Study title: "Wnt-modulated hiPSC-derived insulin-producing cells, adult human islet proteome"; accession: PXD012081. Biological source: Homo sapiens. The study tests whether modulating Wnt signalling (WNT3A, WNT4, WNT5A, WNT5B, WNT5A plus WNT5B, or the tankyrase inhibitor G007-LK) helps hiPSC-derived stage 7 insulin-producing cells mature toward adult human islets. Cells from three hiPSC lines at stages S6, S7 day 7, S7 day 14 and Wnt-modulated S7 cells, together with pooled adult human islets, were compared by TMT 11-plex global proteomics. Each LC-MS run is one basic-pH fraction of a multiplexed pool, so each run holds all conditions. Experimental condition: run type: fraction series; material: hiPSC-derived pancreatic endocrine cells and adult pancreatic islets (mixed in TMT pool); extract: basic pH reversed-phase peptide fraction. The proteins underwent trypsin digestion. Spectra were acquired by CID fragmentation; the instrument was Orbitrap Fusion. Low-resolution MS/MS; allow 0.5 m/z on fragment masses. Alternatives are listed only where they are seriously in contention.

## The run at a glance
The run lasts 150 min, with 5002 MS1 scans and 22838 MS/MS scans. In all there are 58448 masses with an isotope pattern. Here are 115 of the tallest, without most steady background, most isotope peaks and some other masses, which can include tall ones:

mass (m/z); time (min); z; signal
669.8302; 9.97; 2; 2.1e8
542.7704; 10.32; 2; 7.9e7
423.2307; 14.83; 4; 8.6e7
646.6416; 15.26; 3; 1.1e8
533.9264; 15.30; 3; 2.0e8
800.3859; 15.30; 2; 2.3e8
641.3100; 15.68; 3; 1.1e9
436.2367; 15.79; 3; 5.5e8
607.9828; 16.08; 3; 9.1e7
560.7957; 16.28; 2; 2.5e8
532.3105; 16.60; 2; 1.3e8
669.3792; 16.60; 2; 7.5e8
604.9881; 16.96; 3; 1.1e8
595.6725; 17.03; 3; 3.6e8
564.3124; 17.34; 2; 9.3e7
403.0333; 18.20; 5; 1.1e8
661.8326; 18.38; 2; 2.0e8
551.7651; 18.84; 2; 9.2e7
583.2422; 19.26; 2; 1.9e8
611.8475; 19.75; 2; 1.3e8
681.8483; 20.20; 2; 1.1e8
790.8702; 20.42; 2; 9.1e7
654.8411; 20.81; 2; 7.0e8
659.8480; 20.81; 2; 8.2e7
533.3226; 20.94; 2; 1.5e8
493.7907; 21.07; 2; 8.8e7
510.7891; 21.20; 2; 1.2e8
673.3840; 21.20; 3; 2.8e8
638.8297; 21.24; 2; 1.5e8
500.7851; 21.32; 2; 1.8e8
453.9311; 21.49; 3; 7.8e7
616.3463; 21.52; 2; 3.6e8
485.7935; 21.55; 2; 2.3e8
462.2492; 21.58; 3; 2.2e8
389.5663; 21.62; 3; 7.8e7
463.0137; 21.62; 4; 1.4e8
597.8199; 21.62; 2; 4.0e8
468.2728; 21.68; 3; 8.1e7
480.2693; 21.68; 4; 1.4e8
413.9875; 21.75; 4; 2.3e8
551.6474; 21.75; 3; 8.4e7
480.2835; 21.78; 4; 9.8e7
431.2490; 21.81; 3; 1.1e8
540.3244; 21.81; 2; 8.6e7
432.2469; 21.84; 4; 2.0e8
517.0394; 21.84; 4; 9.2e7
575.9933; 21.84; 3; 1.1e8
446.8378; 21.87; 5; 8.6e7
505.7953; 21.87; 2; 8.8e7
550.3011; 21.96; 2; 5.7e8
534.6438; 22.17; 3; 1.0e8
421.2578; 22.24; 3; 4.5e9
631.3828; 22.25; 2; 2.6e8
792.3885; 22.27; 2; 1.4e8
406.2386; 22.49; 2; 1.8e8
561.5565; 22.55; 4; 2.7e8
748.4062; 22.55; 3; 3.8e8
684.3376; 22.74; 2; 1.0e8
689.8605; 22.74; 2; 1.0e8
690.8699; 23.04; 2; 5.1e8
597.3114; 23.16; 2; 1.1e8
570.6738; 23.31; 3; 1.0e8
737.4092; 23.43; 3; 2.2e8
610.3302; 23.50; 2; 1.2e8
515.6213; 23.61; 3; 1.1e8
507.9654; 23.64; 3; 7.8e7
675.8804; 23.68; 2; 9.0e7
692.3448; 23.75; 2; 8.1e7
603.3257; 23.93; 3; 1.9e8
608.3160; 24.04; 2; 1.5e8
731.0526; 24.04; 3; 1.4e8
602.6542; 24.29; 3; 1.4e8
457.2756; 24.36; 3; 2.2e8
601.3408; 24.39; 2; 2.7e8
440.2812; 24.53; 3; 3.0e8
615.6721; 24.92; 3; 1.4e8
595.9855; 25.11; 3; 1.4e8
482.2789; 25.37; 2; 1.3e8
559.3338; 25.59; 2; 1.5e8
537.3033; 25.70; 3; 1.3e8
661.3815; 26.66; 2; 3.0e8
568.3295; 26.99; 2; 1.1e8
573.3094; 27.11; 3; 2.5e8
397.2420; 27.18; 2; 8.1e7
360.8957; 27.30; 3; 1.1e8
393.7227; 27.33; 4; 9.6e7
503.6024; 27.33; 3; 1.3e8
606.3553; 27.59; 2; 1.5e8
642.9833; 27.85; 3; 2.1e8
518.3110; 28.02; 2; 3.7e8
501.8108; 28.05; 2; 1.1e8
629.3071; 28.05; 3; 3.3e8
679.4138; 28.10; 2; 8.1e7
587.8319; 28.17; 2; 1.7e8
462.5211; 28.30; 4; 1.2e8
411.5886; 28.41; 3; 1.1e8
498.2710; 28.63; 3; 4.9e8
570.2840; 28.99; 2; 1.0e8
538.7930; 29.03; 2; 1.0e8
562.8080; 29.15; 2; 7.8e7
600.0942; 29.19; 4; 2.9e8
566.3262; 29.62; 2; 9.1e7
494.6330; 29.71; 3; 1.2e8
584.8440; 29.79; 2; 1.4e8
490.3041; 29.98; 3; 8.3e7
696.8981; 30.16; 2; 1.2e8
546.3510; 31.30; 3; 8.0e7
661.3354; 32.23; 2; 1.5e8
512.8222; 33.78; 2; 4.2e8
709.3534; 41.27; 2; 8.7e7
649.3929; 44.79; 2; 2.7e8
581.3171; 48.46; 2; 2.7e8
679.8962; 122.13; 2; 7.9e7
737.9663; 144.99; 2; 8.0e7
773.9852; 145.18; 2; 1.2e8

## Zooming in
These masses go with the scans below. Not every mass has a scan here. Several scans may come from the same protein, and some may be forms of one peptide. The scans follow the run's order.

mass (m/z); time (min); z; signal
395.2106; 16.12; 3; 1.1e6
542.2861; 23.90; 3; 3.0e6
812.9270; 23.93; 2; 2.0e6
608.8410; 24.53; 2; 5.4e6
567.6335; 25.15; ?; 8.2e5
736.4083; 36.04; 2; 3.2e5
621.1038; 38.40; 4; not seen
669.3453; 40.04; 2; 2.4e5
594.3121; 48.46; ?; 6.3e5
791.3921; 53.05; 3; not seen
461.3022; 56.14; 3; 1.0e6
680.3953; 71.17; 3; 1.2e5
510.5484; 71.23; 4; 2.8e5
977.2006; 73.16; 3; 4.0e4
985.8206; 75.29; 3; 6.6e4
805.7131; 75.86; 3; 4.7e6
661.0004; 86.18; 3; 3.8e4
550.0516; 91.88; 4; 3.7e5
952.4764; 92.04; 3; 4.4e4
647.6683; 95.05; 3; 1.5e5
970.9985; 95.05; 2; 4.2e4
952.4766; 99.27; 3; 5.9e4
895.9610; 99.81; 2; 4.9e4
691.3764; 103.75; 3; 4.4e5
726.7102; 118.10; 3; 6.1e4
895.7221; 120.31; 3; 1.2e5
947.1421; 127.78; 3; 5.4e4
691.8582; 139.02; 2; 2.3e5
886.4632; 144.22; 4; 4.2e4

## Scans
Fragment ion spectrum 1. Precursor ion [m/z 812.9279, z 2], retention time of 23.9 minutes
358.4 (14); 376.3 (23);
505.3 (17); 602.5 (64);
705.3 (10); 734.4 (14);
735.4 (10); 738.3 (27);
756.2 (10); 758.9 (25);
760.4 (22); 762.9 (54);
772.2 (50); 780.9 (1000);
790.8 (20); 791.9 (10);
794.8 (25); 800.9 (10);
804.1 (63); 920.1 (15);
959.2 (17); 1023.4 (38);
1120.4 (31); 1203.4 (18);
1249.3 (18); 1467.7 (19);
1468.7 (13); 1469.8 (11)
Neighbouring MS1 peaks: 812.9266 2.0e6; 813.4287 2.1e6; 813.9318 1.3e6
Fragment ions:
y1 +K(+229.16): 376.3
y3 +PE: 602.5
y5 +GT: 760.4
b4: 705.3
b7 +C(+57.02)GT: 1023.4
p-H2O^2+: 804.1
Proposed sequence: (+229.16)-QM(+15.99)SLC(+57.02)GTPEK(+229.16)
Estimated confidence: 0.90
Source protein: Ubiquitin carboxyl-terminal hydrolase 24 (USP24, Q9UPU5)

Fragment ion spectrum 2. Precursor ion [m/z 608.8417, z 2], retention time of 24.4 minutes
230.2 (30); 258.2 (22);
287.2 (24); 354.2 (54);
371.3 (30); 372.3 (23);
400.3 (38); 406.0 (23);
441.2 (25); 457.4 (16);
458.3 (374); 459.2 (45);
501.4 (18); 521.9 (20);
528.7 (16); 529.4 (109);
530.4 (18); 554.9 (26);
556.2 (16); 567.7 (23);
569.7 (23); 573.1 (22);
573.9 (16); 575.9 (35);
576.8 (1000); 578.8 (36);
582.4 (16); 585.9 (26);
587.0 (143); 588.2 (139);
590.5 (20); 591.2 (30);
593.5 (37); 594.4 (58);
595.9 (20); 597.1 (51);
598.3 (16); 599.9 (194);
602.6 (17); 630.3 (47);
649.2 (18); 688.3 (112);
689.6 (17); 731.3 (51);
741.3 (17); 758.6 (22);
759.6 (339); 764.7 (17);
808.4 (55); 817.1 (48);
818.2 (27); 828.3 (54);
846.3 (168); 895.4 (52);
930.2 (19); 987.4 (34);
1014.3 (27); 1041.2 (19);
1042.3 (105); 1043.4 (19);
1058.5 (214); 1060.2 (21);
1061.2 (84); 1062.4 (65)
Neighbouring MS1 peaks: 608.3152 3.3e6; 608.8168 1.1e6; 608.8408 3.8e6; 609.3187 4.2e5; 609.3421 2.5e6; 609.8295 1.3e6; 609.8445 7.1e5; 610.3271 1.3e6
Fragment ions:
y3 +PVR: 371.3
y4 +S: 458.3
y6 +TE: 688.3
b1 +(+229.16)-G: 287.2
b2 +L: 400.3
b3 +E: 529.4
b4 +T: 630.3
b5 +E: 759.6
b6 +S: 846.3
b8 +PV: 1042.3
y3-NH3: 354.2
y4-NH3: 441.2
b6-H2O: 828.3
p-H2O^2+: 599.9
y4 iso1: 459.2
b3 iso1: 530.4
b8 iso1: 1043.4
Proposed sequence: (+229.16)-GLETESPVR
Estimated confidence: 0.99
Source protein: Peptidyl-prolyl cis-trans isomerase FKBP11 (FKBP11, Q9NYL4)

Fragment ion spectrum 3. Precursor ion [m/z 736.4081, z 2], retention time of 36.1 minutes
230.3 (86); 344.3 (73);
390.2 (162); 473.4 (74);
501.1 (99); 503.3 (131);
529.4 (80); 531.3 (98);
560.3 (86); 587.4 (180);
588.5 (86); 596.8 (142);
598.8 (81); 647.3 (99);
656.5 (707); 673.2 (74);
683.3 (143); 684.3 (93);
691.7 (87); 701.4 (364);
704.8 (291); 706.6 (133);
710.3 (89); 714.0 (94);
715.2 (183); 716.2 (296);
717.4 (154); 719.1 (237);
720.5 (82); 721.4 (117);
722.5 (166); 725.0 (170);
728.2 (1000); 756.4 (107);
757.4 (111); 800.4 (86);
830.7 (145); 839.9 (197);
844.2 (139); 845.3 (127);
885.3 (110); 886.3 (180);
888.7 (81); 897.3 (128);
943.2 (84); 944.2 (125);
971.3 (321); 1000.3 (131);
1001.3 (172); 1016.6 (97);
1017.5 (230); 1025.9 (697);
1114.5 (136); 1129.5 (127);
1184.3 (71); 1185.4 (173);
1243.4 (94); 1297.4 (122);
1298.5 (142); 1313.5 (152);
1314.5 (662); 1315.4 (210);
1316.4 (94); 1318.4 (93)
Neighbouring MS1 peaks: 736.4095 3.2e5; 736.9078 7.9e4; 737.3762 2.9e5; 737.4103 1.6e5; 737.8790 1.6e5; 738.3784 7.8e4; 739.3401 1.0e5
Fragment ions:
y5: 529.4
y7 +QV: 756.4
b1 +(+229.16)-N: 344.3
b3 +NE: 587.4
b4 +E: 716.2
b5 +Q: 844.2
b9: 1184.3
p-NH3^2+: 728.2
b3 iso1: 588.5
b4 iso1: 717.4
Proposed sequence: (+229.16)-NNEEQVGLAIR
Estimated confidence: 0.99
Source protein: Aldo-keto reductase family 1 member C1 (AKR1C1, Q04828) (or a close relative)

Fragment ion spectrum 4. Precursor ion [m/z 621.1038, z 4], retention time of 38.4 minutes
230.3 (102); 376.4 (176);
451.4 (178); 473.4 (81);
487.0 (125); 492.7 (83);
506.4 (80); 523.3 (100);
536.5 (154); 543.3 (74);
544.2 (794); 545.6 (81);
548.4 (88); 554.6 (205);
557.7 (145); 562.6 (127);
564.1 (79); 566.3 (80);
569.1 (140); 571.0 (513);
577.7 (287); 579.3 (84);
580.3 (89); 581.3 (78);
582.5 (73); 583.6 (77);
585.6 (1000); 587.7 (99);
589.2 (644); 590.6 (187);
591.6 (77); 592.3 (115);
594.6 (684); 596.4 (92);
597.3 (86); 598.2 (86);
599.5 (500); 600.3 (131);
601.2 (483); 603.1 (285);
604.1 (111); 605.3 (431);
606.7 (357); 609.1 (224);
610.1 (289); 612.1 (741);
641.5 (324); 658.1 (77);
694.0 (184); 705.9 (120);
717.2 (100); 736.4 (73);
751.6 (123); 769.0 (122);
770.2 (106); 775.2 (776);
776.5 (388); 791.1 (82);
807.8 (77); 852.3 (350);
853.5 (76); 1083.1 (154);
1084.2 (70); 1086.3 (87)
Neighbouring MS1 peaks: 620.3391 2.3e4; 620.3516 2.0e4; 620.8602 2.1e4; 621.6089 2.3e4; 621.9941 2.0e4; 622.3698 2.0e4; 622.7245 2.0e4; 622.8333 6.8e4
Fragment ions:
y1 +K(+229.16): 376.4
y4^2+ +PAK(+229.16): 451.4
y5^2+ +A: 487.0
y6^2+ +V: 536.5
y7^2+ +E: 601.2
y9^2+ +AD: 694.0
y11^3+ +SR: 544.2
b6: 852.3
b8^2+ +SR: 548.4
b10^2+ +AD: 641.5
b11^2+ +E: 705.9
b13^2+ +VA: 791.1
Proposed sequence: (+229.16)-TASFSESRADEVAPAK(+229.16)K(+229.16)
Estimated confidence: 0.99
Source protein: ATP-citrate synthase (ACLY, P53396)

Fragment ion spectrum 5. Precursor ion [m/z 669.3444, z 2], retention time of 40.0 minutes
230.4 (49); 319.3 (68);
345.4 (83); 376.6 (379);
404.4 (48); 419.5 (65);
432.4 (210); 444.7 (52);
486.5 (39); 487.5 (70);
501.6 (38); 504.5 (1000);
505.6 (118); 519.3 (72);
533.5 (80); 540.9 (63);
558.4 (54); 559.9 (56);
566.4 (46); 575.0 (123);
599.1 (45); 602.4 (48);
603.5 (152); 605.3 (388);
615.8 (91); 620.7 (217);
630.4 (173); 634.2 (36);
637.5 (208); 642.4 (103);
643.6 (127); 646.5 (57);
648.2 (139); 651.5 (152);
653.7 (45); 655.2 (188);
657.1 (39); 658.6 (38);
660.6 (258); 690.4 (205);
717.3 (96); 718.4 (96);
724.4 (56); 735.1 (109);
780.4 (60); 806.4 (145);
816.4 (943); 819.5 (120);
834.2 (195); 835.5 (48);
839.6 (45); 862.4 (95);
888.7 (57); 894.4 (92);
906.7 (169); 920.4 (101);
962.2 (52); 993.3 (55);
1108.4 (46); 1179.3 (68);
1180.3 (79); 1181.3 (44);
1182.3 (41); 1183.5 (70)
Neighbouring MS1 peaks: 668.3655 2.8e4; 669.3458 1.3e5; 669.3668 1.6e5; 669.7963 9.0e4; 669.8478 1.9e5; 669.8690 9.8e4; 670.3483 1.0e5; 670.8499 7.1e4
Fragment ions:
y1 +K(+229.16): 376.6
y2 +Q: 504.5
y3 +V: 603.5
y4 +S: 690.4
y5 +E: 819.5
y6 +S: 906.7
y8^2+ +EL: 575.0
b2 +(+42.01)-M(+15.99)E: 319.3
b3 +L: 432.4
b4 +S: 519.3
b5 +E: 648.2
b6 +S: 735.1
b7 +V: 834.2
y2-H2O: 486.5
y2-NH3: 487.5
y6-H2O: 888.7
b5-H2O: 630.4
b6-H2O: 717.3
b7-H2O: 816.4
a3: 404.4
a7: 806.4
p-H2O^2+: 660.6
y2 iso1: 505.6
Proposed sequence: (+42.01)-M(+15.99)ELSESVQK(+229.16)
Estimated confidence: 0.99
Source protein: COMM domain-containing protein 3 (COMMD3, Q9UBI1)

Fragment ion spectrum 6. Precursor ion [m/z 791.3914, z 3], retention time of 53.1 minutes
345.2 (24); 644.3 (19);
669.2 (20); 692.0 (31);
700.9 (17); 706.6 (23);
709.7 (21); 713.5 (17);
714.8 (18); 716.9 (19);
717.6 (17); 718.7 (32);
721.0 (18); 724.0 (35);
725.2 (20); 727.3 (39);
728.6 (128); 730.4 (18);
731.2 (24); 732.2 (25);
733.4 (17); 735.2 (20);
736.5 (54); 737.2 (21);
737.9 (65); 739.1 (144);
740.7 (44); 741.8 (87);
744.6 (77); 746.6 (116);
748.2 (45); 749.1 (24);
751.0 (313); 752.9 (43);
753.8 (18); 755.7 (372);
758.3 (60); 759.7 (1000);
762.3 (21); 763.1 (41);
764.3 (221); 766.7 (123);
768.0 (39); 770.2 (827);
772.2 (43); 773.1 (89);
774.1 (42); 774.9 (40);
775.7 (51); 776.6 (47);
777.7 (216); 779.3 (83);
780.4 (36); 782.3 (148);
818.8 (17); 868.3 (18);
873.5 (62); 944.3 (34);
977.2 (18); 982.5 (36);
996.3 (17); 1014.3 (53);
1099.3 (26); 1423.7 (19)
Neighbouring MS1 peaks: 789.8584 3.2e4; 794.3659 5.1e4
Fragment ions:
y3 +VAR: 345.2
y6 +YID: 736.5
y7 +H: 873.5
b12-NH3^2+ or b12-H2O^2+: 741.8
Proposed sequence: (+229.16)-NAAM(+15.99)GLEEETHAHYIDVAR
Estimated confidence: 0.90
Source protein: Serine/threonine-protein kinase SMG1 (SMG1, Q96Q15)

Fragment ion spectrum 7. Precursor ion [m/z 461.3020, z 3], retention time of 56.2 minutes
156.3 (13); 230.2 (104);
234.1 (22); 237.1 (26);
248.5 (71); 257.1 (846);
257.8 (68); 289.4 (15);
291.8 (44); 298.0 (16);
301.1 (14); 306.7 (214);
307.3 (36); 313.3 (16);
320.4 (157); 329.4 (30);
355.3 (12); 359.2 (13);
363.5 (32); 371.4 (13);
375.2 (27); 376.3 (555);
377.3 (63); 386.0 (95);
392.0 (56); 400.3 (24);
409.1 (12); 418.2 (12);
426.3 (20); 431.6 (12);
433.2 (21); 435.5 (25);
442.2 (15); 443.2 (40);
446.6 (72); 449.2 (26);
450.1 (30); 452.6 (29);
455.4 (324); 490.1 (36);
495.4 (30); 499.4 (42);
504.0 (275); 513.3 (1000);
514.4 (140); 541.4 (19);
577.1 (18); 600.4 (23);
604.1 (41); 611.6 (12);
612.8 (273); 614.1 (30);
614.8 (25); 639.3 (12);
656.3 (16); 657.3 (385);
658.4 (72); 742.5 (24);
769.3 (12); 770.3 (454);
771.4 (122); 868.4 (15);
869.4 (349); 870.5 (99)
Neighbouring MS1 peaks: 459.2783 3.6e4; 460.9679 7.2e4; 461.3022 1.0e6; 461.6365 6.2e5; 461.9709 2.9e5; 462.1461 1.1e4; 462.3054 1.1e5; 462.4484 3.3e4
Fragment ions:
y1 +K(+229.16): 376.3
y2 +H: 513.3
y2^2+: 257.1
y3^2+ +V: 306.7
y5^2+ +GL: 392.0
b2 +(+229.16)-AV: 400.3
b3 +V: 499.4
b4 +T: 600.4
b5 +G: 657.3
b6 +L: 770.3
b6^2+: 386.0
b7 +V: 869.4
b8^2+ +H: 504.0
b5-H2O^2+: 320.4
p-H2O^3+: 455.4
y1 iso1: 377.3
y2 iso1: 514.4
b5 iso1: 658.4
b6 iso1: 771.4
b7 iso1: 870.5
Proposed sequence: (+229.16)-AVVTGLVHK(+229.16)
Estimated confidence: 0.99
Source protein: Malonate--CoA ligase ACSF3, mitochondrial (ACSF3, Q4G176)

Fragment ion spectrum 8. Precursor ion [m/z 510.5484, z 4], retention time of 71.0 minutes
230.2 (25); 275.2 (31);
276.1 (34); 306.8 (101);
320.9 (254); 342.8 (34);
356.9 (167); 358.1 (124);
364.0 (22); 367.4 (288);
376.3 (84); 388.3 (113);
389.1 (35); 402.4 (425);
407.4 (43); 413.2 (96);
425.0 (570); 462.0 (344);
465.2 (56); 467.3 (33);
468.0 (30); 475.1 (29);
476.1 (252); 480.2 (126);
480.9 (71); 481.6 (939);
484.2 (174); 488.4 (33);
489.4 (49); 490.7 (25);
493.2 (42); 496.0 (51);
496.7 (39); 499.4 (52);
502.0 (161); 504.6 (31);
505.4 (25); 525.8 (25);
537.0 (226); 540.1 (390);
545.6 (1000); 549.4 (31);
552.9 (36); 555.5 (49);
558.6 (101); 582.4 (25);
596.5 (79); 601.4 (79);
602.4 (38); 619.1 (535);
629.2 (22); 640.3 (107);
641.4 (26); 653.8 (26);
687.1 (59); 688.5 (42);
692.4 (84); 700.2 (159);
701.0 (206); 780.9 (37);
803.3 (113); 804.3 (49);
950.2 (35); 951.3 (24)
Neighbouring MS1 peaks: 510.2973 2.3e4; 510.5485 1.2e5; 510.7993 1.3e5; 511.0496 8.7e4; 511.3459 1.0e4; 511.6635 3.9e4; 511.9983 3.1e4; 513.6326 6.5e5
Fragment ions:
y1 +K(+229.16): 376.3
y3^2+ +DK(+229.16): 425.0
y4^2+ +I: 481.6
y5^2+ +Q: 545.6
y6^2+ +F: 619.1
y6^3+: 413.2
y7^2+ +Y: 700.2
y9^3+ +IC(+57.02): 558.6
b2 +(+229.16)-HI: 480.2
b3 +C(+57.02): 640.3
b3^2+: 320.9
b4 +Y: 803.3
b4^2+: 402.4
b5^2+ +F: 476.1
b6^2+ +Q: 540.1
b7^2+ +I: 596.5
b8^2+ +D: 653.8
b3 iso1: 641.4
b4 iso1: 804.3
Proposed sequence: (+229.16)-HIC(+57.02)YFQIDK(+229.16)K(+229.16)
Estimated confidence: 0.99
Source protein: Dipeptidyl peptidase 4 (DPP4, P27487)

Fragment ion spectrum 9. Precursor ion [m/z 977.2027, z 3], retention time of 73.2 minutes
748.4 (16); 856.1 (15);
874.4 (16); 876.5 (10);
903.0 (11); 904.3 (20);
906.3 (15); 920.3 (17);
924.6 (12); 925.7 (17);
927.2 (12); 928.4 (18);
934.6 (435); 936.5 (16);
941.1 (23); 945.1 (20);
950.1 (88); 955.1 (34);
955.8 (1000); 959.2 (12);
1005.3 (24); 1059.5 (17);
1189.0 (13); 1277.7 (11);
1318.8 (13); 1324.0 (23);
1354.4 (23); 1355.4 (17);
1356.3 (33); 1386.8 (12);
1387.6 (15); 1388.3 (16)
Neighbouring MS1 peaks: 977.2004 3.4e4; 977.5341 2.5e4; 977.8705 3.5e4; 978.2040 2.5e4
Fragment ions:
y11^2+: 941.1
Proposed sequence: (+229.16)-AM(+15.99)K(+229.16)DEEK(+229.16)M(+15.99)ELQEMQLK(+229.16)
Estimated confidence: 0.50
Other possibilities: (+229.16)-AM(+15.99)K(+229.16)DEEK(+229.16)M(+15.99)EIQEMQLK(+229.16) 0.25; (+229.16)-AM(+15.99)K(+229.16)DEEK(+229.16)MELQEM(+15.99)QLK(+229.16) 0.10
Source protein: Tropomyosin beta chain (TPM2, P07951) (or a close relative)

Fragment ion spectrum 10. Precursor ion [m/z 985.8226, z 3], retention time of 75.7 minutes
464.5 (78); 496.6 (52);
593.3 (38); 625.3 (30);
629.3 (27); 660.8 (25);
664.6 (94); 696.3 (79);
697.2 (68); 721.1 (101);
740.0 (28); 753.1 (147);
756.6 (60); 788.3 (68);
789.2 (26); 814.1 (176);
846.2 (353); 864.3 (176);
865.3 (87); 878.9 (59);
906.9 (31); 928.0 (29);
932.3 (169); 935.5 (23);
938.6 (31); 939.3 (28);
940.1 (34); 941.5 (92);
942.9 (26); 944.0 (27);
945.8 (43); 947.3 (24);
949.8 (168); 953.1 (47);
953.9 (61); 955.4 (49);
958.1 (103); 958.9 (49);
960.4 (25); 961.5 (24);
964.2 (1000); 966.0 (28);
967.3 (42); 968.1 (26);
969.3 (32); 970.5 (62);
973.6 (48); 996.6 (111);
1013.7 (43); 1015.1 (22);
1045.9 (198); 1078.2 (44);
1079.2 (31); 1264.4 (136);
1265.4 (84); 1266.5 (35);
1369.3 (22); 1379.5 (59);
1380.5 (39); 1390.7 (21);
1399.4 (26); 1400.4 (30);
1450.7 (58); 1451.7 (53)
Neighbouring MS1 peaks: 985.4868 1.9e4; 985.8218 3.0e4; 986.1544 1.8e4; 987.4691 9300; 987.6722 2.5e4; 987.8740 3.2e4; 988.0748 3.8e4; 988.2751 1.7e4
Fragment ions:
y7: 864.3
y11: 1264.4
y12 +D: 1379.5
y13 +A: 1450.7
b10^2+: 753.1
b11^2+ +A: 788.3
b12^2+ +D: 846.2
b15^2+ +GED: 996.6
b16^2+ +V: 1045.9
b22^2+: 1390.7
y7 iso1: 865.3
y11 iso1: 1265.4
y12 iso1: 1380.5
y13 iso1: 1451.7
Proposed sequence: (+229.16)-AM(+15.99)AK(+229.16)DEEAALADGEDVPYENSVR isolated at M+1
Estimated confidence: 0.99
Source protein: Serine/threonine-protein kinase SMG1 (SMG1, Q96Q15)

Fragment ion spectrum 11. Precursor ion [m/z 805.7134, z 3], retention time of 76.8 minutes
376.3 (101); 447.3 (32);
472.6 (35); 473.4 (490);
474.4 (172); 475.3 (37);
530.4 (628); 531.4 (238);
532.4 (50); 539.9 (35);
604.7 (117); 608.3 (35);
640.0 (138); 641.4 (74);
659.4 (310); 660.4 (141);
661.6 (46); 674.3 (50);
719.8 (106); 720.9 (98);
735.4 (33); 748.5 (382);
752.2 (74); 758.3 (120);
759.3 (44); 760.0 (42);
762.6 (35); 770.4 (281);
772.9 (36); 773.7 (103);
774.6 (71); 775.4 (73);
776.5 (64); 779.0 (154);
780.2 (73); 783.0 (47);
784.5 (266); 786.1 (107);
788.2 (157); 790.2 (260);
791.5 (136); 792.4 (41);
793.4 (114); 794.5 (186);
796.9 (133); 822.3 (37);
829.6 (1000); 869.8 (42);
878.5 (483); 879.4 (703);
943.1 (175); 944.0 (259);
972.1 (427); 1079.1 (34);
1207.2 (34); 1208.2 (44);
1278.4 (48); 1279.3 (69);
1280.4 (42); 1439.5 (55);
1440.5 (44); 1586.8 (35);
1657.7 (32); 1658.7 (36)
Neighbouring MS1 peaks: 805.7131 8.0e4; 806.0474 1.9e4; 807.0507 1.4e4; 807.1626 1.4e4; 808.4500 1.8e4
Fragment ions: no assignments
Proposed sequence: unknown

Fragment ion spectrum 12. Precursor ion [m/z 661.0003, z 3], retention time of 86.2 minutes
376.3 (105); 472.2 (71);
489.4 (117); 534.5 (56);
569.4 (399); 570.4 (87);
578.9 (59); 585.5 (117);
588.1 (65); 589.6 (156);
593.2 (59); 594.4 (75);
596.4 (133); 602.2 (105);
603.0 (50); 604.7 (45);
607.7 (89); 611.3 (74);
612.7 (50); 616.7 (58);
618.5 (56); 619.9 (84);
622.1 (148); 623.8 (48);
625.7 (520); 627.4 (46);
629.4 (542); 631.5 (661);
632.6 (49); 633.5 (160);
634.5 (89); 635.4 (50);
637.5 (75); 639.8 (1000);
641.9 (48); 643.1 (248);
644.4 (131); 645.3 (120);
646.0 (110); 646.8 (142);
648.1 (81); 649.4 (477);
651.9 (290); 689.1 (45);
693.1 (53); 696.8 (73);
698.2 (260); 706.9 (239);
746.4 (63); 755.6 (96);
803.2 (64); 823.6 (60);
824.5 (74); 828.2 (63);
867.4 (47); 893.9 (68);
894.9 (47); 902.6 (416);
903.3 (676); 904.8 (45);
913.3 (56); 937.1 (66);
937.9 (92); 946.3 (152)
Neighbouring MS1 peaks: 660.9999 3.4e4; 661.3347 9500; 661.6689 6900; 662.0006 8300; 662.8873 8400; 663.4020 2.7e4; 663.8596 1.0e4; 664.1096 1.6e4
Fragment ions:
y5: 472.2
y6 +I: 585.5
y8 +QD: 828.2
y13^2+: 706.9
b3 +(+229.16)-EPL: 569.4
b11^2+: 755.6
b13^2+ +HS: 867.4
b14^2+ +A: 903.3
b15^2+ +S: 946.3
b3 iso1: 570.4
Proposed sequence: (+229.16)-EPLPPFENQDIHSASA
Estimated confidence: 0.99
Source protein: Phosphatidate phosphatase LPIN1 (LPIN1, Q14693)

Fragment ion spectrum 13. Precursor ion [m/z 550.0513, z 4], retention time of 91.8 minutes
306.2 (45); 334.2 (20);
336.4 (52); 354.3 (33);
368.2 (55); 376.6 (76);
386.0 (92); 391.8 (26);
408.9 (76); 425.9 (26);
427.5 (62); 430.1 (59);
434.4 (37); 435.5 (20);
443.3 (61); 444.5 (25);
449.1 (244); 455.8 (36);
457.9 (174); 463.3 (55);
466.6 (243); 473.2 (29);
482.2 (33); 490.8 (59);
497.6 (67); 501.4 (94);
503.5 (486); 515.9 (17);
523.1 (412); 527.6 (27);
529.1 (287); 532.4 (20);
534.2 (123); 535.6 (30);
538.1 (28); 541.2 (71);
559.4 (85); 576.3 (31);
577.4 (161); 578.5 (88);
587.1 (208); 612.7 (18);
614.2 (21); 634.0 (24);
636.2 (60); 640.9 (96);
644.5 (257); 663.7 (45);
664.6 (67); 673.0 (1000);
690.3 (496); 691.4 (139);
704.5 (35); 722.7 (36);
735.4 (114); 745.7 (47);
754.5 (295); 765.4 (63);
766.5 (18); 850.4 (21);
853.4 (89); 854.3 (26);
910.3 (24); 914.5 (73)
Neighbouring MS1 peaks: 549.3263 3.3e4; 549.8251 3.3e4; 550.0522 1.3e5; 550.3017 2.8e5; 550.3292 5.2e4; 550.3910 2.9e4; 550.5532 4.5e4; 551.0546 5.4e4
Fragment ions:
y2 +RK(+229.16): 532.4
y6^2+: 523.1
y7^2+ +Q: 587.1
y8^2+ +D: 644.5
y9^2+ +G: 673.0
y9^3+: 449.1
y10^2+ +Y: 754.5
y10^3+: 503.5
b4: 690.3
b5 +Y: 853.4
b3-H2O: 559.4
b3 or b8^2+: 577.4
Proposed sequence: (+229.16)-FLSLYGDQIDM(+15.99)HRK(+229.16)
Estimated confidence: 0.99
Source protein: Isochorismatase domain-containing protein 1 (ISOC1, Q96CN7)

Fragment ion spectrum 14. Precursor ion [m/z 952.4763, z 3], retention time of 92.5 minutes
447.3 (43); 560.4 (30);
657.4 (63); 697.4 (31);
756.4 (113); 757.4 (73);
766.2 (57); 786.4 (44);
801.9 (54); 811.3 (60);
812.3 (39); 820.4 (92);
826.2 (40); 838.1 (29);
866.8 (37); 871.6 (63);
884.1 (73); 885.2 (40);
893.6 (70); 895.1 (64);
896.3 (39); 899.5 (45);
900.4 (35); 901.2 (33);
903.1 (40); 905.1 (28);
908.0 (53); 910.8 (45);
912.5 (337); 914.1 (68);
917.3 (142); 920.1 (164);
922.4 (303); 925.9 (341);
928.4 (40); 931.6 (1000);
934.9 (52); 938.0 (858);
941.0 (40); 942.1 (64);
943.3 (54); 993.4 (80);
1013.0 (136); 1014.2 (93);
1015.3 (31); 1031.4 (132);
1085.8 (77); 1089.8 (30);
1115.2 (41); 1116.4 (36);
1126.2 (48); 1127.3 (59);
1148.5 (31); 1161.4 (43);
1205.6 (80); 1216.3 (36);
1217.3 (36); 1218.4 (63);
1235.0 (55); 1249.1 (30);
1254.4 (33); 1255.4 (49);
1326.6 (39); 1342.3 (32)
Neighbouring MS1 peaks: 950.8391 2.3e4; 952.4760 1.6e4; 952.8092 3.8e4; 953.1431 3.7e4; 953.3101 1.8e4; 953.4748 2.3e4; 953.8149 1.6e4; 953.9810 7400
Fragment ions:
y5: 560.4
y7 +NH: 811.3
y17^2+: 912.5
b4: 657.4
b5 +V: 756.4
b7 +QM(+15.99): 1031.4
b15^2+: 922.4
b5 iso1: 757.4
y7 iso1: 812.3
Proposed sequence: (+229.16)-ENALVQM(+15.99)ADANQAQLAMNHLSGQR
Estimated confidence: 0.90
Other possibilities: (+229.16)-ENALVQMADANQAQLAM(+15.99)NHLSGQR 0.05
The site of the modification is ambiguous.
Source protein: Polypyrimidine tract-binding protein 3 (PTBP3, O95758)

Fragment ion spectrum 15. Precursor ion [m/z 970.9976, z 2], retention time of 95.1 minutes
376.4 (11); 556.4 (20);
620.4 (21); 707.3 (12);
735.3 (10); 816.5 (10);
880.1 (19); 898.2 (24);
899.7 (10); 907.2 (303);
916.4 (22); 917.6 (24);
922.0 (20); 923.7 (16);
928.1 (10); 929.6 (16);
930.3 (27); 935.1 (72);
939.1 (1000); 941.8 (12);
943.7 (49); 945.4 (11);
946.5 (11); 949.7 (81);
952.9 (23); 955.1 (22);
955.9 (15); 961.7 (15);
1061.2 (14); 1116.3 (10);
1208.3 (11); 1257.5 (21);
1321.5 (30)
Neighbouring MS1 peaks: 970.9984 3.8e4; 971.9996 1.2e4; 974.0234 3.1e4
Fragment ions:
y3 +PM(+15.99)K(+229.16): 620.4
b6: 898.2
b9 +YM(+15.99)L: 1321.5
Proposed sequence: (+229.16)-GPTSYYYM(+15.99)LPM(+15.99)K(+229.16)
Estimated confidence: 0.90
Source protein: Large ribosomal subunit protein uL4m (MRPL4, Q9BYD3)

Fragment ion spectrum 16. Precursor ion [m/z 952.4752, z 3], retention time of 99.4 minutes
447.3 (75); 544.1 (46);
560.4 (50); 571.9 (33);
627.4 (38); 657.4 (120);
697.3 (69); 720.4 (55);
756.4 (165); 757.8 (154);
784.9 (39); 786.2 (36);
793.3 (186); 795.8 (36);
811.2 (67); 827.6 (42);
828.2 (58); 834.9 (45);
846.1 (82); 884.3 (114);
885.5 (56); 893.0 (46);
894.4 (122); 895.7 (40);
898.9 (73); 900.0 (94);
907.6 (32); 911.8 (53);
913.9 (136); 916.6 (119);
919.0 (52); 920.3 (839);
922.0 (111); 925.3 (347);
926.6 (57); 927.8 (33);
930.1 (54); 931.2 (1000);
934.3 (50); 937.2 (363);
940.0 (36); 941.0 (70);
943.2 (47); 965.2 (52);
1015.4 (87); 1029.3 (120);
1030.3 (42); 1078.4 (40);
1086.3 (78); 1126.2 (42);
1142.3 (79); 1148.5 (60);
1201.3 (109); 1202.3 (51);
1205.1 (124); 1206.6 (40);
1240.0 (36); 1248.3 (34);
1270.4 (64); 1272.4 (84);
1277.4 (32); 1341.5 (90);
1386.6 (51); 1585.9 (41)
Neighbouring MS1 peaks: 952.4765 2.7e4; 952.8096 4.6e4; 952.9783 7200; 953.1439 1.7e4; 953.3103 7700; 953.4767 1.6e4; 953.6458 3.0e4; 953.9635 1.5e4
The same precursor as scan 14, but 7 min later. A modification may sit on another residue here, which would move the fragments between the two sites. Recurring here: that scan's b4, b5 and y7.
Fragment ions:
y6: 697.3
y7 +N: 811.2
y9 +AM(+15.99): 1029.3
y10 +L: 1142.3
y11 +Q: 1270.4
y12 +A: 1341.5
b3 +(+229.16)-ENA: 544.1
b4 +L: 657.4
b5 +V: 756.4
b6 +Q: 884.3
b7 +M: 1015.4
b8 +A: 1086.3
b9 +D: 1201.3
b10 +A: 1272.4
b11 +N: 1386.6
b12^2+ +Q: 757.8
b13^2+ +A: 793.3
b15^2+ +QL: 913.9
b19^2+: 1148.5
b20^2+ +L: 1205.1
b21^2+ +S: 1248.3
y9 iso1: 1030.3
b9 iso1: 1202.3
Proposed sequence: (+229.16)-ENALVQMADANQAQLAM(+15.99)NHLSGQR
Estimated confidence: 0.99
Source protein: Polypyrimidine tract-binding protein 3 (PTBP3, O95758)

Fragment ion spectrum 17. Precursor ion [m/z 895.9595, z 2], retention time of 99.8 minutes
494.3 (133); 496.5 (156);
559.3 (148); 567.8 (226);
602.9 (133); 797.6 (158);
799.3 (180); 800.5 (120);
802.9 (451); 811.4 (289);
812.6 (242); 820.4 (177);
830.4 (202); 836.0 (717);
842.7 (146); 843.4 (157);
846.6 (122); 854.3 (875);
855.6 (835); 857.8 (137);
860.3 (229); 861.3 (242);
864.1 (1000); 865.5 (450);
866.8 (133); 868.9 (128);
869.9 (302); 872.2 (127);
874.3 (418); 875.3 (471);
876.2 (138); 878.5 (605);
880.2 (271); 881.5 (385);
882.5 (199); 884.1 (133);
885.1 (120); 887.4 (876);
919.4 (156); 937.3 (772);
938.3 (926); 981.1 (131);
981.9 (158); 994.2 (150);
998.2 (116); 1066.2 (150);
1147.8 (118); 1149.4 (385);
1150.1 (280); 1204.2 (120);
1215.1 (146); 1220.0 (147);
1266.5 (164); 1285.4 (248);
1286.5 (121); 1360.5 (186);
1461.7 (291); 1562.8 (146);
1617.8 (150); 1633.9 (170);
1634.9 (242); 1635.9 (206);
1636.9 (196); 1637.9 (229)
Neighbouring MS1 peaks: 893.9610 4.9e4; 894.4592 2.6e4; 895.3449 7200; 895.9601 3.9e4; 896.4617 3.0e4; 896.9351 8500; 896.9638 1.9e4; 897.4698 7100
Fragment ions:
y5: 559.3
y8 +SFS: 880.2
y9 +G: 937.3
b6: 854.3
b8 +GS: 998.2
y9-H2O: 919.4
y12-NH3: 1285.4
y12-NH3 iso1: 1286.5
Proposed sequence: (+229.16)-TTGSYDGSFSLSALR
Estimated confidence: 0.90
Source protein: ATR-interacting protein (ATRIP, Q8WXE1)

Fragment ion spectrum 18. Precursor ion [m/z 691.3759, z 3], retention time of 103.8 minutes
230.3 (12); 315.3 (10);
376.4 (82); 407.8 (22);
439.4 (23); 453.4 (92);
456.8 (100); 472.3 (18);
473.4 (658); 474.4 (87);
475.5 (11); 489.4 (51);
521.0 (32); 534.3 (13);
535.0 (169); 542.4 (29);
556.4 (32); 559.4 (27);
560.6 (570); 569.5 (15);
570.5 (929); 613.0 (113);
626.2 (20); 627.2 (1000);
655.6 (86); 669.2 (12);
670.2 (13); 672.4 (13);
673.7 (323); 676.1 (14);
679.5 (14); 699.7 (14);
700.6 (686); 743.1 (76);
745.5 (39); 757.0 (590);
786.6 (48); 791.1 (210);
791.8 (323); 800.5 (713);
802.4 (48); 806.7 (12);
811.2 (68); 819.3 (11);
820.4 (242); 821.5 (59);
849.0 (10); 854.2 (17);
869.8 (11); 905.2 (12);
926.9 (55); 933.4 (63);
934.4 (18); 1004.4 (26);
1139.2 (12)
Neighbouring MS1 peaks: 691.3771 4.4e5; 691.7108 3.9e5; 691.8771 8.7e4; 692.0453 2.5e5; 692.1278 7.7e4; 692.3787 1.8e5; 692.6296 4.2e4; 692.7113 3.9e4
Fragment ions:
y1 +K(+229.16): 376.4
y2 +P: 473.4
y3 +S: 560.6
y4 +L: 673.7
y5 +F: 820.4
b5: 745.5
b6^2+ +C(+57.02): 453.4
b7^2+ +Y: 535.0
b8^2+ +A: 570.5
b9^2+ +L: 627.2
b10^2+ +F: 700.6
b11^2+ +L: 757.0
b12^2+ +S: 800.5
y3-H2O: 542.4
b12-H2O^2+: 791.8
y9-H2O^2+ or y4-H2O: 655.6
y2 iso1: 474.4
y5 iso1: 821.5
Proposed sequence: (+229.16)-AYGSHC(+57.02)YALFLSPK(+229.16)
Estimated confidence: 0.99
Source protein: Regenerating islet-derived protein 3-alpha (REG3A, Q06141)

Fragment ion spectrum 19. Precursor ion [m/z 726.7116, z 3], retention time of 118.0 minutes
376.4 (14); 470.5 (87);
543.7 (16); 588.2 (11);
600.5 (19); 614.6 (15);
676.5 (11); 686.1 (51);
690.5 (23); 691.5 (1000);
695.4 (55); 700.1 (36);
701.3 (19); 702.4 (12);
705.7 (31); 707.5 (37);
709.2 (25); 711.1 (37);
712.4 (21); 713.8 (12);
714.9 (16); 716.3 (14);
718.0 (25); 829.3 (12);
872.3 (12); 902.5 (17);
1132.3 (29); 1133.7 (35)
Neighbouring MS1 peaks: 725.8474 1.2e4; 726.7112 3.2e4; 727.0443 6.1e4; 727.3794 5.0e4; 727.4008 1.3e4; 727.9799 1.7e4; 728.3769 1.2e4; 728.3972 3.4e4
Fragment ions: no assignments
Proposed sequence: none found

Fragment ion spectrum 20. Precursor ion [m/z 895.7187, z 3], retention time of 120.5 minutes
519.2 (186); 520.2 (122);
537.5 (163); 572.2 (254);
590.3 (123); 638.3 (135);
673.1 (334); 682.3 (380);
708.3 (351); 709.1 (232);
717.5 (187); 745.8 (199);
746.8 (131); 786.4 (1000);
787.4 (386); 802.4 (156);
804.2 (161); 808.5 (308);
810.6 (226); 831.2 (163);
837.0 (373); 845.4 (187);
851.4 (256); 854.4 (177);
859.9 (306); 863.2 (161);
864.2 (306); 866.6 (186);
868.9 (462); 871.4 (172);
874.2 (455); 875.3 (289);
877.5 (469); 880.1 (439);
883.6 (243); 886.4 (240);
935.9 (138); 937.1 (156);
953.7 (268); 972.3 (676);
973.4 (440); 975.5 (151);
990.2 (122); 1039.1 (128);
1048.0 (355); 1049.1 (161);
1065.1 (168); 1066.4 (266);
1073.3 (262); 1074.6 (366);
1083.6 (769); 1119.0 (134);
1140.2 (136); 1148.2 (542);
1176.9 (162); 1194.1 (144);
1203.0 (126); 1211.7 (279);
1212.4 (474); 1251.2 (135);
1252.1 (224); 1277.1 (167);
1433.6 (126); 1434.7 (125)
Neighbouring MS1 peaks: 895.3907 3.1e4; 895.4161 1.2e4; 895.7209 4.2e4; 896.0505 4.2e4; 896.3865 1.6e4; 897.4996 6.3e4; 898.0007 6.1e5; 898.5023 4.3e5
Fragment ions:
y5: 519.2
y6 +A: 590.3
y10: 1065.1
y11 +E: 1194.1
y12 +G: 1251.2
b3 +(+229.16)-DNL: 572.2
b4 +T: 673.1
b5 +L: 786.4
b6 +W: 972.3
b7 +T: 1073.3
b11: 1433.6
b11^2+: 717.5
b12^2+ +G: 745.8
b13^2+ +E: 810.6
b17^2+: 1048.0
b18^2+ +A: 1083.6
b19^2+ +E: 1148.2
b21^2+ +GA: 1212.4
b11-H2O^2+: 708.3
b18-H2O^2+: 1074.6
b21-H2O^2+: 1203.0
b5 iso1: 787.4
b6 iso1: 973.4
b11 iso1: 1434.7
Proposed sequence: (+229.16)-DNLTLWTSDSAGEEC(+57.02)DAAEGAEN isolated at M+1
Estimated confidence: 0.20
Other possibilities: (+229.16)-DNLTLWTSDSAGEEC(+57.02)DAAEGAEN(+0.98) 0.20; (+229.16)-DN(+0.98)LTLWTSDSAGEEC(+57.02)DAAEGAEN 0.15
Source protein: 14-3-3 protein theta (YWHAQ, P27348), if the peptide is right

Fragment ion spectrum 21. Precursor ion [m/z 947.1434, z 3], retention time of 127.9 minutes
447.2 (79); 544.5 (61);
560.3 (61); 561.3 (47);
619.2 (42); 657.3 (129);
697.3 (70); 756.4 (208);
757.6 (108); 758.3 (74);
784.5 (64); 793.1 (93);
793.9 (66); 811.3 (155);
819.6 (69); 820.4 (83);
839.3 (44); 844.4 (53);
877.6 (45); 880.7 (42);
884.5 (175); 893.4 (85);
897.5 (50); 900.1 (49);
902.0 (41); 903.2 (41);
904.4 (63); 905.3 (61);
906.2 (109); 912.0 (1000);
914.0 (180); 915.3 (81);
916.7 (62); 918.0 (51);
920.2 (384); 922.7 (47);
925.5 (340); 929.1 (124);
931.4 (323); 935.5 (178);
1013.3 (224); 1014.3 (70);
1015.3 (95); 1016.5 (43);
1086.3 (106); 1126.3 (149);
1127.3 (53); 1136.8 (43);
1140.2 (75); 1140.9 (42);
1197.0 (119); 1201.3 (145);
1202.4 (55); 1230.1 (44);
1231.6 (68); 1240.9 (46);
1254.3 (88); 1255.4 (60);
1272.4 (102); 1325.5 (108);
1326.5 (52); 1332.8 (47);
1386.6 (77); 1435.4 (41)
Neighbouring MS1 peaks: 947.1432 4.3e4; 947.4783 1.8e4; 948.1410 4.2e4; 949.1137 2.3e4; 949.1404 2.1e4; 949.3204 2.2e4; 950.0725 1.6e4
Against scan 16, the neutral mass is about 16.00 Da lighter. The peaks in common include scan 16's b7, b8, b9, b10, b11, b15^2+, y6 and y7. Shifted by that mass, divided by the ion's charge: that scan's b20^2+ to 1197.0, y9 to 1013.3, y10 to 1126.3, y11 to 1254.3, y12 to 1325.5.
Fragment ions:
y6: 697.3
y7 +N: 811.3
y9 +AM: 1013.3
y10 +L: 1126.3
y11 +Q: 1254.3
y12 +A: 1325.5
y15^2+ +ANQ: 819.6
b4: 657.3
b5 +V: 756.4
b6 +Q: 884.5
b7 +M: 1015.3
b8 +A: 1086.3
b9 +D: 1201.3
b10 +A: 1272.4
b11 +N: 1386.6
b15^2+: 914.0
b20^2+: 1197.0
b13^2+ or y7-H2O: 793.1
b5 iso1: 757.6
y9 iso1: 1014.3
y10 iso1: 1127.3
b9 iso1: 1202.4
y12 iso1: 1326.5
Proposed sequence: (+229.16)-ENALVQMADANQAQLAMNHLSGQR
Estimated confidence: 0.99
Source protein: Polypyrimidine tract-binding protein 3 (PTBP3, O95758)

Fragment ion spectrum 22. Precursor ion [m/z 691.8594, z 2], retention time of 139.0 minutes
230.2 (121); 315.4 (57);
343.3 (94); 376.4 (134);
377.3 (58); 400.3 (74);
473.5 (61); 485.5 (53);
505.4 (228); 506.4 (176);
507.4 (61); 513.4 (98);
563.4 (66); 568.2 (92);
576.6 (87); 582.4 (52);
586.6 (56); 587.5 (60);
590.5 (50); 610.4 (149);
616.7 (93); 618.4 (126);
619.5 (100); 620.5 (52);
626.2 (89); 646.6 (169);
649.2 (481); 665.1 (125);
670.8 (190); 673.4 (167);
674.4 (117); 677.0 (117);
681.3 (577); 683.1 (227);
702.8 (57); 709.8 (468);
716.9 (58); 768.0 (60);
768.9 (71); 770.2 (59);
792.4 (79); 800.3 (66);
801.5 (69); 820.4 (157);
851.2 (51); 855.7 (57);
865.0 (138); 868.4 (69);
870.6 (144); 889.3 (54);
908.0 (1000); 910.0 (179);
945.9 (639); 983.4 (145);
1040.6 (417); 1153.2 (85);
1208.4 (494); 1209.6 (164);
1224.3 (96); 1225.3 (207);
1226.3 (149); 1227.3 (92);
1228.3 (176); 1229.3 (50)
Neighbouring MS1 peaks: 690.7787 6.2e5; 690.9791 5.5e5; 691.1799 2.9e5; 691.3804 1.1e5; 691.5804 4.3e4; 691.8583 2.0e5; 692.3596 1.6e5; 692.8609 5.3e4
Fragment ions:
y4: 563.4
y6 +C(+57.02)F: 870.6
y7 +L: 983.4
y8 +G: 1040.6
b1 +(+229.16)-L: 343.3
b2 +G: 400.3
b3 +L: 513.4
b4 +C(+57.02): 673.4
b5 +F: 820.4
b8 +SWD: 1208.4
a1: 315.4
a3: 485.5
a5: 792.4
p-H2O^2+: 683.1
Proposed sequence: (+229.16)-LGLC(+57.02)FSWDR
Estimated confidence: 0.99
Source protein: Leucine--tRNA ligase, mitochondrial (LARS2, Q15031)

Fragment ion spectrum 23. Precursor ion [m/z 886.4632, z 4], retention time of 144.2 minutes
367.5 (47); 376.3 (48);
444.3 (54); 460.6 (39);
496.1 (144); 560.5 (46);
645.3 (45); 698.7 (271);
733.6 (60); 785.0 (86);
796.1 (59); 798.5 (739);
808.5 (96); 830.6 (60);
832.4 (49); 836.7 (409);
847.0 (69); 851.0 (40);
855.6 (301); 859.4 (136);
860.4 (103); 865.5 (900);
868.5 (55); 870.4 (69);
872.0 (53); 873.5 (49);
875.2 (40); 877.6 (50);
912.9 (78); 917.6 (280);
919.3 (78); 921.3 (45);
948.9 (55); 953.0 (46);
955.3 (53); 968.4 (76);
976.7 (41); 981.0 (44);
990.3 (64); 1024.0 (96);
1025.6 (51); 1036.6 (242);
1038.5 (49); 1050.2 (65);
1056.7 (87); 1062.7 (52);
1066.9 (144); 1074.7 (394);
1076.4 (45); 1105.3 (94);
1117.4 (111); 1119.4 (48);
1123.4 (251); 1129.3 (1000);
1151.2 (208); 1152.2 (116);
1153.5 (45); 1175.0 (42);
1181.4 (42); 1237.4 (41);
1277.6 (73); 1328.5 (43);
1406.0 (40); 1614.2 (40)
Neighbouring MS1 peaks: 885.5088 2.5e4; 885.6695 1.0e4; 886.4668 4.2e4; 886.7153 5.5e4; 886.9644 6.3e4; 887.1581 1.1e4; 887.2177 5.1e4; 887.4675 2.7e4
Fragment ions:
y1 +K(+229.16): 376.3
y2 +K(+229.16): 733.6
y5^2+ +AGE: 496.1
y6 +E: 1119.4
y6^2+: 560.5
y8^2+ +LY: 698.7
y11^2+ +AQD: 855.6
y12^2+ +D: 912.9
y17^3+: 798.5
y18^3+ +D: 836.7
y23^3+: 1024.0
y24^3+ +E: 1066.9
b4: 645.3
b5 +Y: 808.5
b6 +L: 921.3
b7 +D: 1036.6
b8 +D: 1151.2
b12^2+: 796.1
b14^2+ +QD: 917.6
b15^2+ +A: 953.0
b17^2+ +QD: 1074.7
b24^3+: 1056.7
a8: 1123.4
b8 iso1: 1152.2
Proposed sequence: (+229.16)-DEGNYLDDALVRQDAQDLYEAGEK(+229.16)K(+229.16)
Estimated confidence: 0.99
Source protein: Annexin A4 (ANXA4, P09525)

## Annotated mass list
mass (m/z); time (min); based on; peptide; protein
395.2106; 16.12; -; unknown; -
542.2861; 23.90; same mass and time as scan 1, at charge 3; (+229.16)-QM(+15.99)SLC(+57.02)GTPEK(+229.16); USP24
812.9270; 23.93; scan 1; (+229.16)-QM(+15.99)SLC(+57.02)GTPEK(+229.16); USP24
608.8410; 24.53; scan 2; (+229.16)-GLETESPVR; FKBP11
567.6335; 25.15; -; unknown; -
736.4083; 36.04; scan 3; (+229.16)-NNEEQVGLAIR; AKR1C1 (or a close relative)
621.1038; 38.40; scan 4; (+229.16)-TASFSESRADEVAPAK(+229.16)K(+229.16); ACLY
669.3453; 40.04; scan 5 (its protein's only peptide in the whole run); (+42.01)-M(+15.99)ELSESVQK(+229.16); COMMD3 (rests on one peptide)
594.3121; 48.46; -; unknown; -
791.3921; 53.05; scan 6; (+229.16)-NAAM(+15.99)GLEEETHAHYIDVAR; SMG1
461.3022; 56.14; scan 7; (+229.16)-AVVTGLVHK(+229.16); ACSF3
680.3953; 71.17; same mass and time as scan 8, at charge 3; (+229.16)-HIC(+57.02)YFQIDK(+229.16)K(+229.16); DPP4
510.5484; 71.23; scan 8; (+229.16)-HIC(+57.02)YFQIDK(+229.16)K(+229.16); DPP4
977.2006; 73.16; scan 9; (+229.16)-AM(+15.99)K(+229.16)DEEK(+229.16)M(+15.99)ELQEMQLK(+229.16) (site uncertain); TPM2 (or a close relative)
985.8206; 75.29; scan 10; (+229.16)-AM(+15.99)AK(+229.16)DEEAALADGEDVPYENSVR isolated at M+1; SMG1
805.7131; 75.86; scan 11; unknown; -
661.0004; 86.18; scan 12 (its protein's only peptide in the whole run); (+229.16)-EPLPPFENQDIHSASA; LPIN1 (rests on one peptide)
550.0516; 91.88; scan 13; (+229.16)-FLSLYGDQIDM(+15.99)HRK(+229.16); ISOC1
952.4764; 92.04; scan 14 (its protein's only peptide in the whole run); (+229.16)-ENALVQM(+15.99)ADANQAQLAMNHLSGQR (site uncertain); PTBP3 (rests on one peptide)
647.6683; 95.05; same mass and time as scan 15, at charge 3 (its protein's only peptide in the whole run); (+229.16)-GPTSYYYM(+15.99)LPM(+15.99)K(+229.16); MRPL4 (rests on one peptide)
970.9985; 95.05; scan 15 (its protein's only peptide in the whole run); (+229.16)-GPTSYYYM(+15.99)LPM(+15.99)K(+229.16); MRPL4 (rests on one peptide)
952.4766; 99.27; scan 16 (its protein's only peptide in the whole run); (+229.16)-ENALVQMADANQAQLAM(+15.99)NHLSGQR; PTBP3 (rests on one peptide)
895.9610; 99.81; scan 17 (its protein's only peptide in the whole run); (+229.16)-TTGSYDGSFSLSALR; ATRIP (rests on one peptide)
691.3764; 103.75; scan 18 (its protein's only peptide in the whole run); (+229.16)-AYGSHC(+57.02)YALFLSPK(+229.16); REG3A (rests on one peptide)
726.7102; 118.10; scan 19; unknown; -
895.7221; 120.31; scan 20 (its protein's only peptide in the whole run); (+229.16)-DNLTLWTSDSAGEEC(+57.02)DAAEGAEN isolated at M+1 (only a guess); YWHAQ, if the peptide is right (rests on one peptide)
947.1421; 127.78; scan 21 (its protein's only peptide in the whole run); (+229.16)-ENALVQMADANQAQLAMNHLSGQR; PTBP3 (rests on one peptide)
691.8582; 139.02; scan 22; (+229.16)-LGLC(+57.02)FSWDR; LARS2
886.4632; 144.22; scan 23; (+229.16)-DEGNYLDDALVRQDAQDLYEAGEK(+229.16)K(+229.16); ANXA4

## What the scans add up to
- Scans 6 and 10: 2 peptides of Serine/threonine-protein kinase SMG1 (SMG1, Q96Q15). These scans cover residues 2913-2931 and 3431-3453 of its 3661 residues.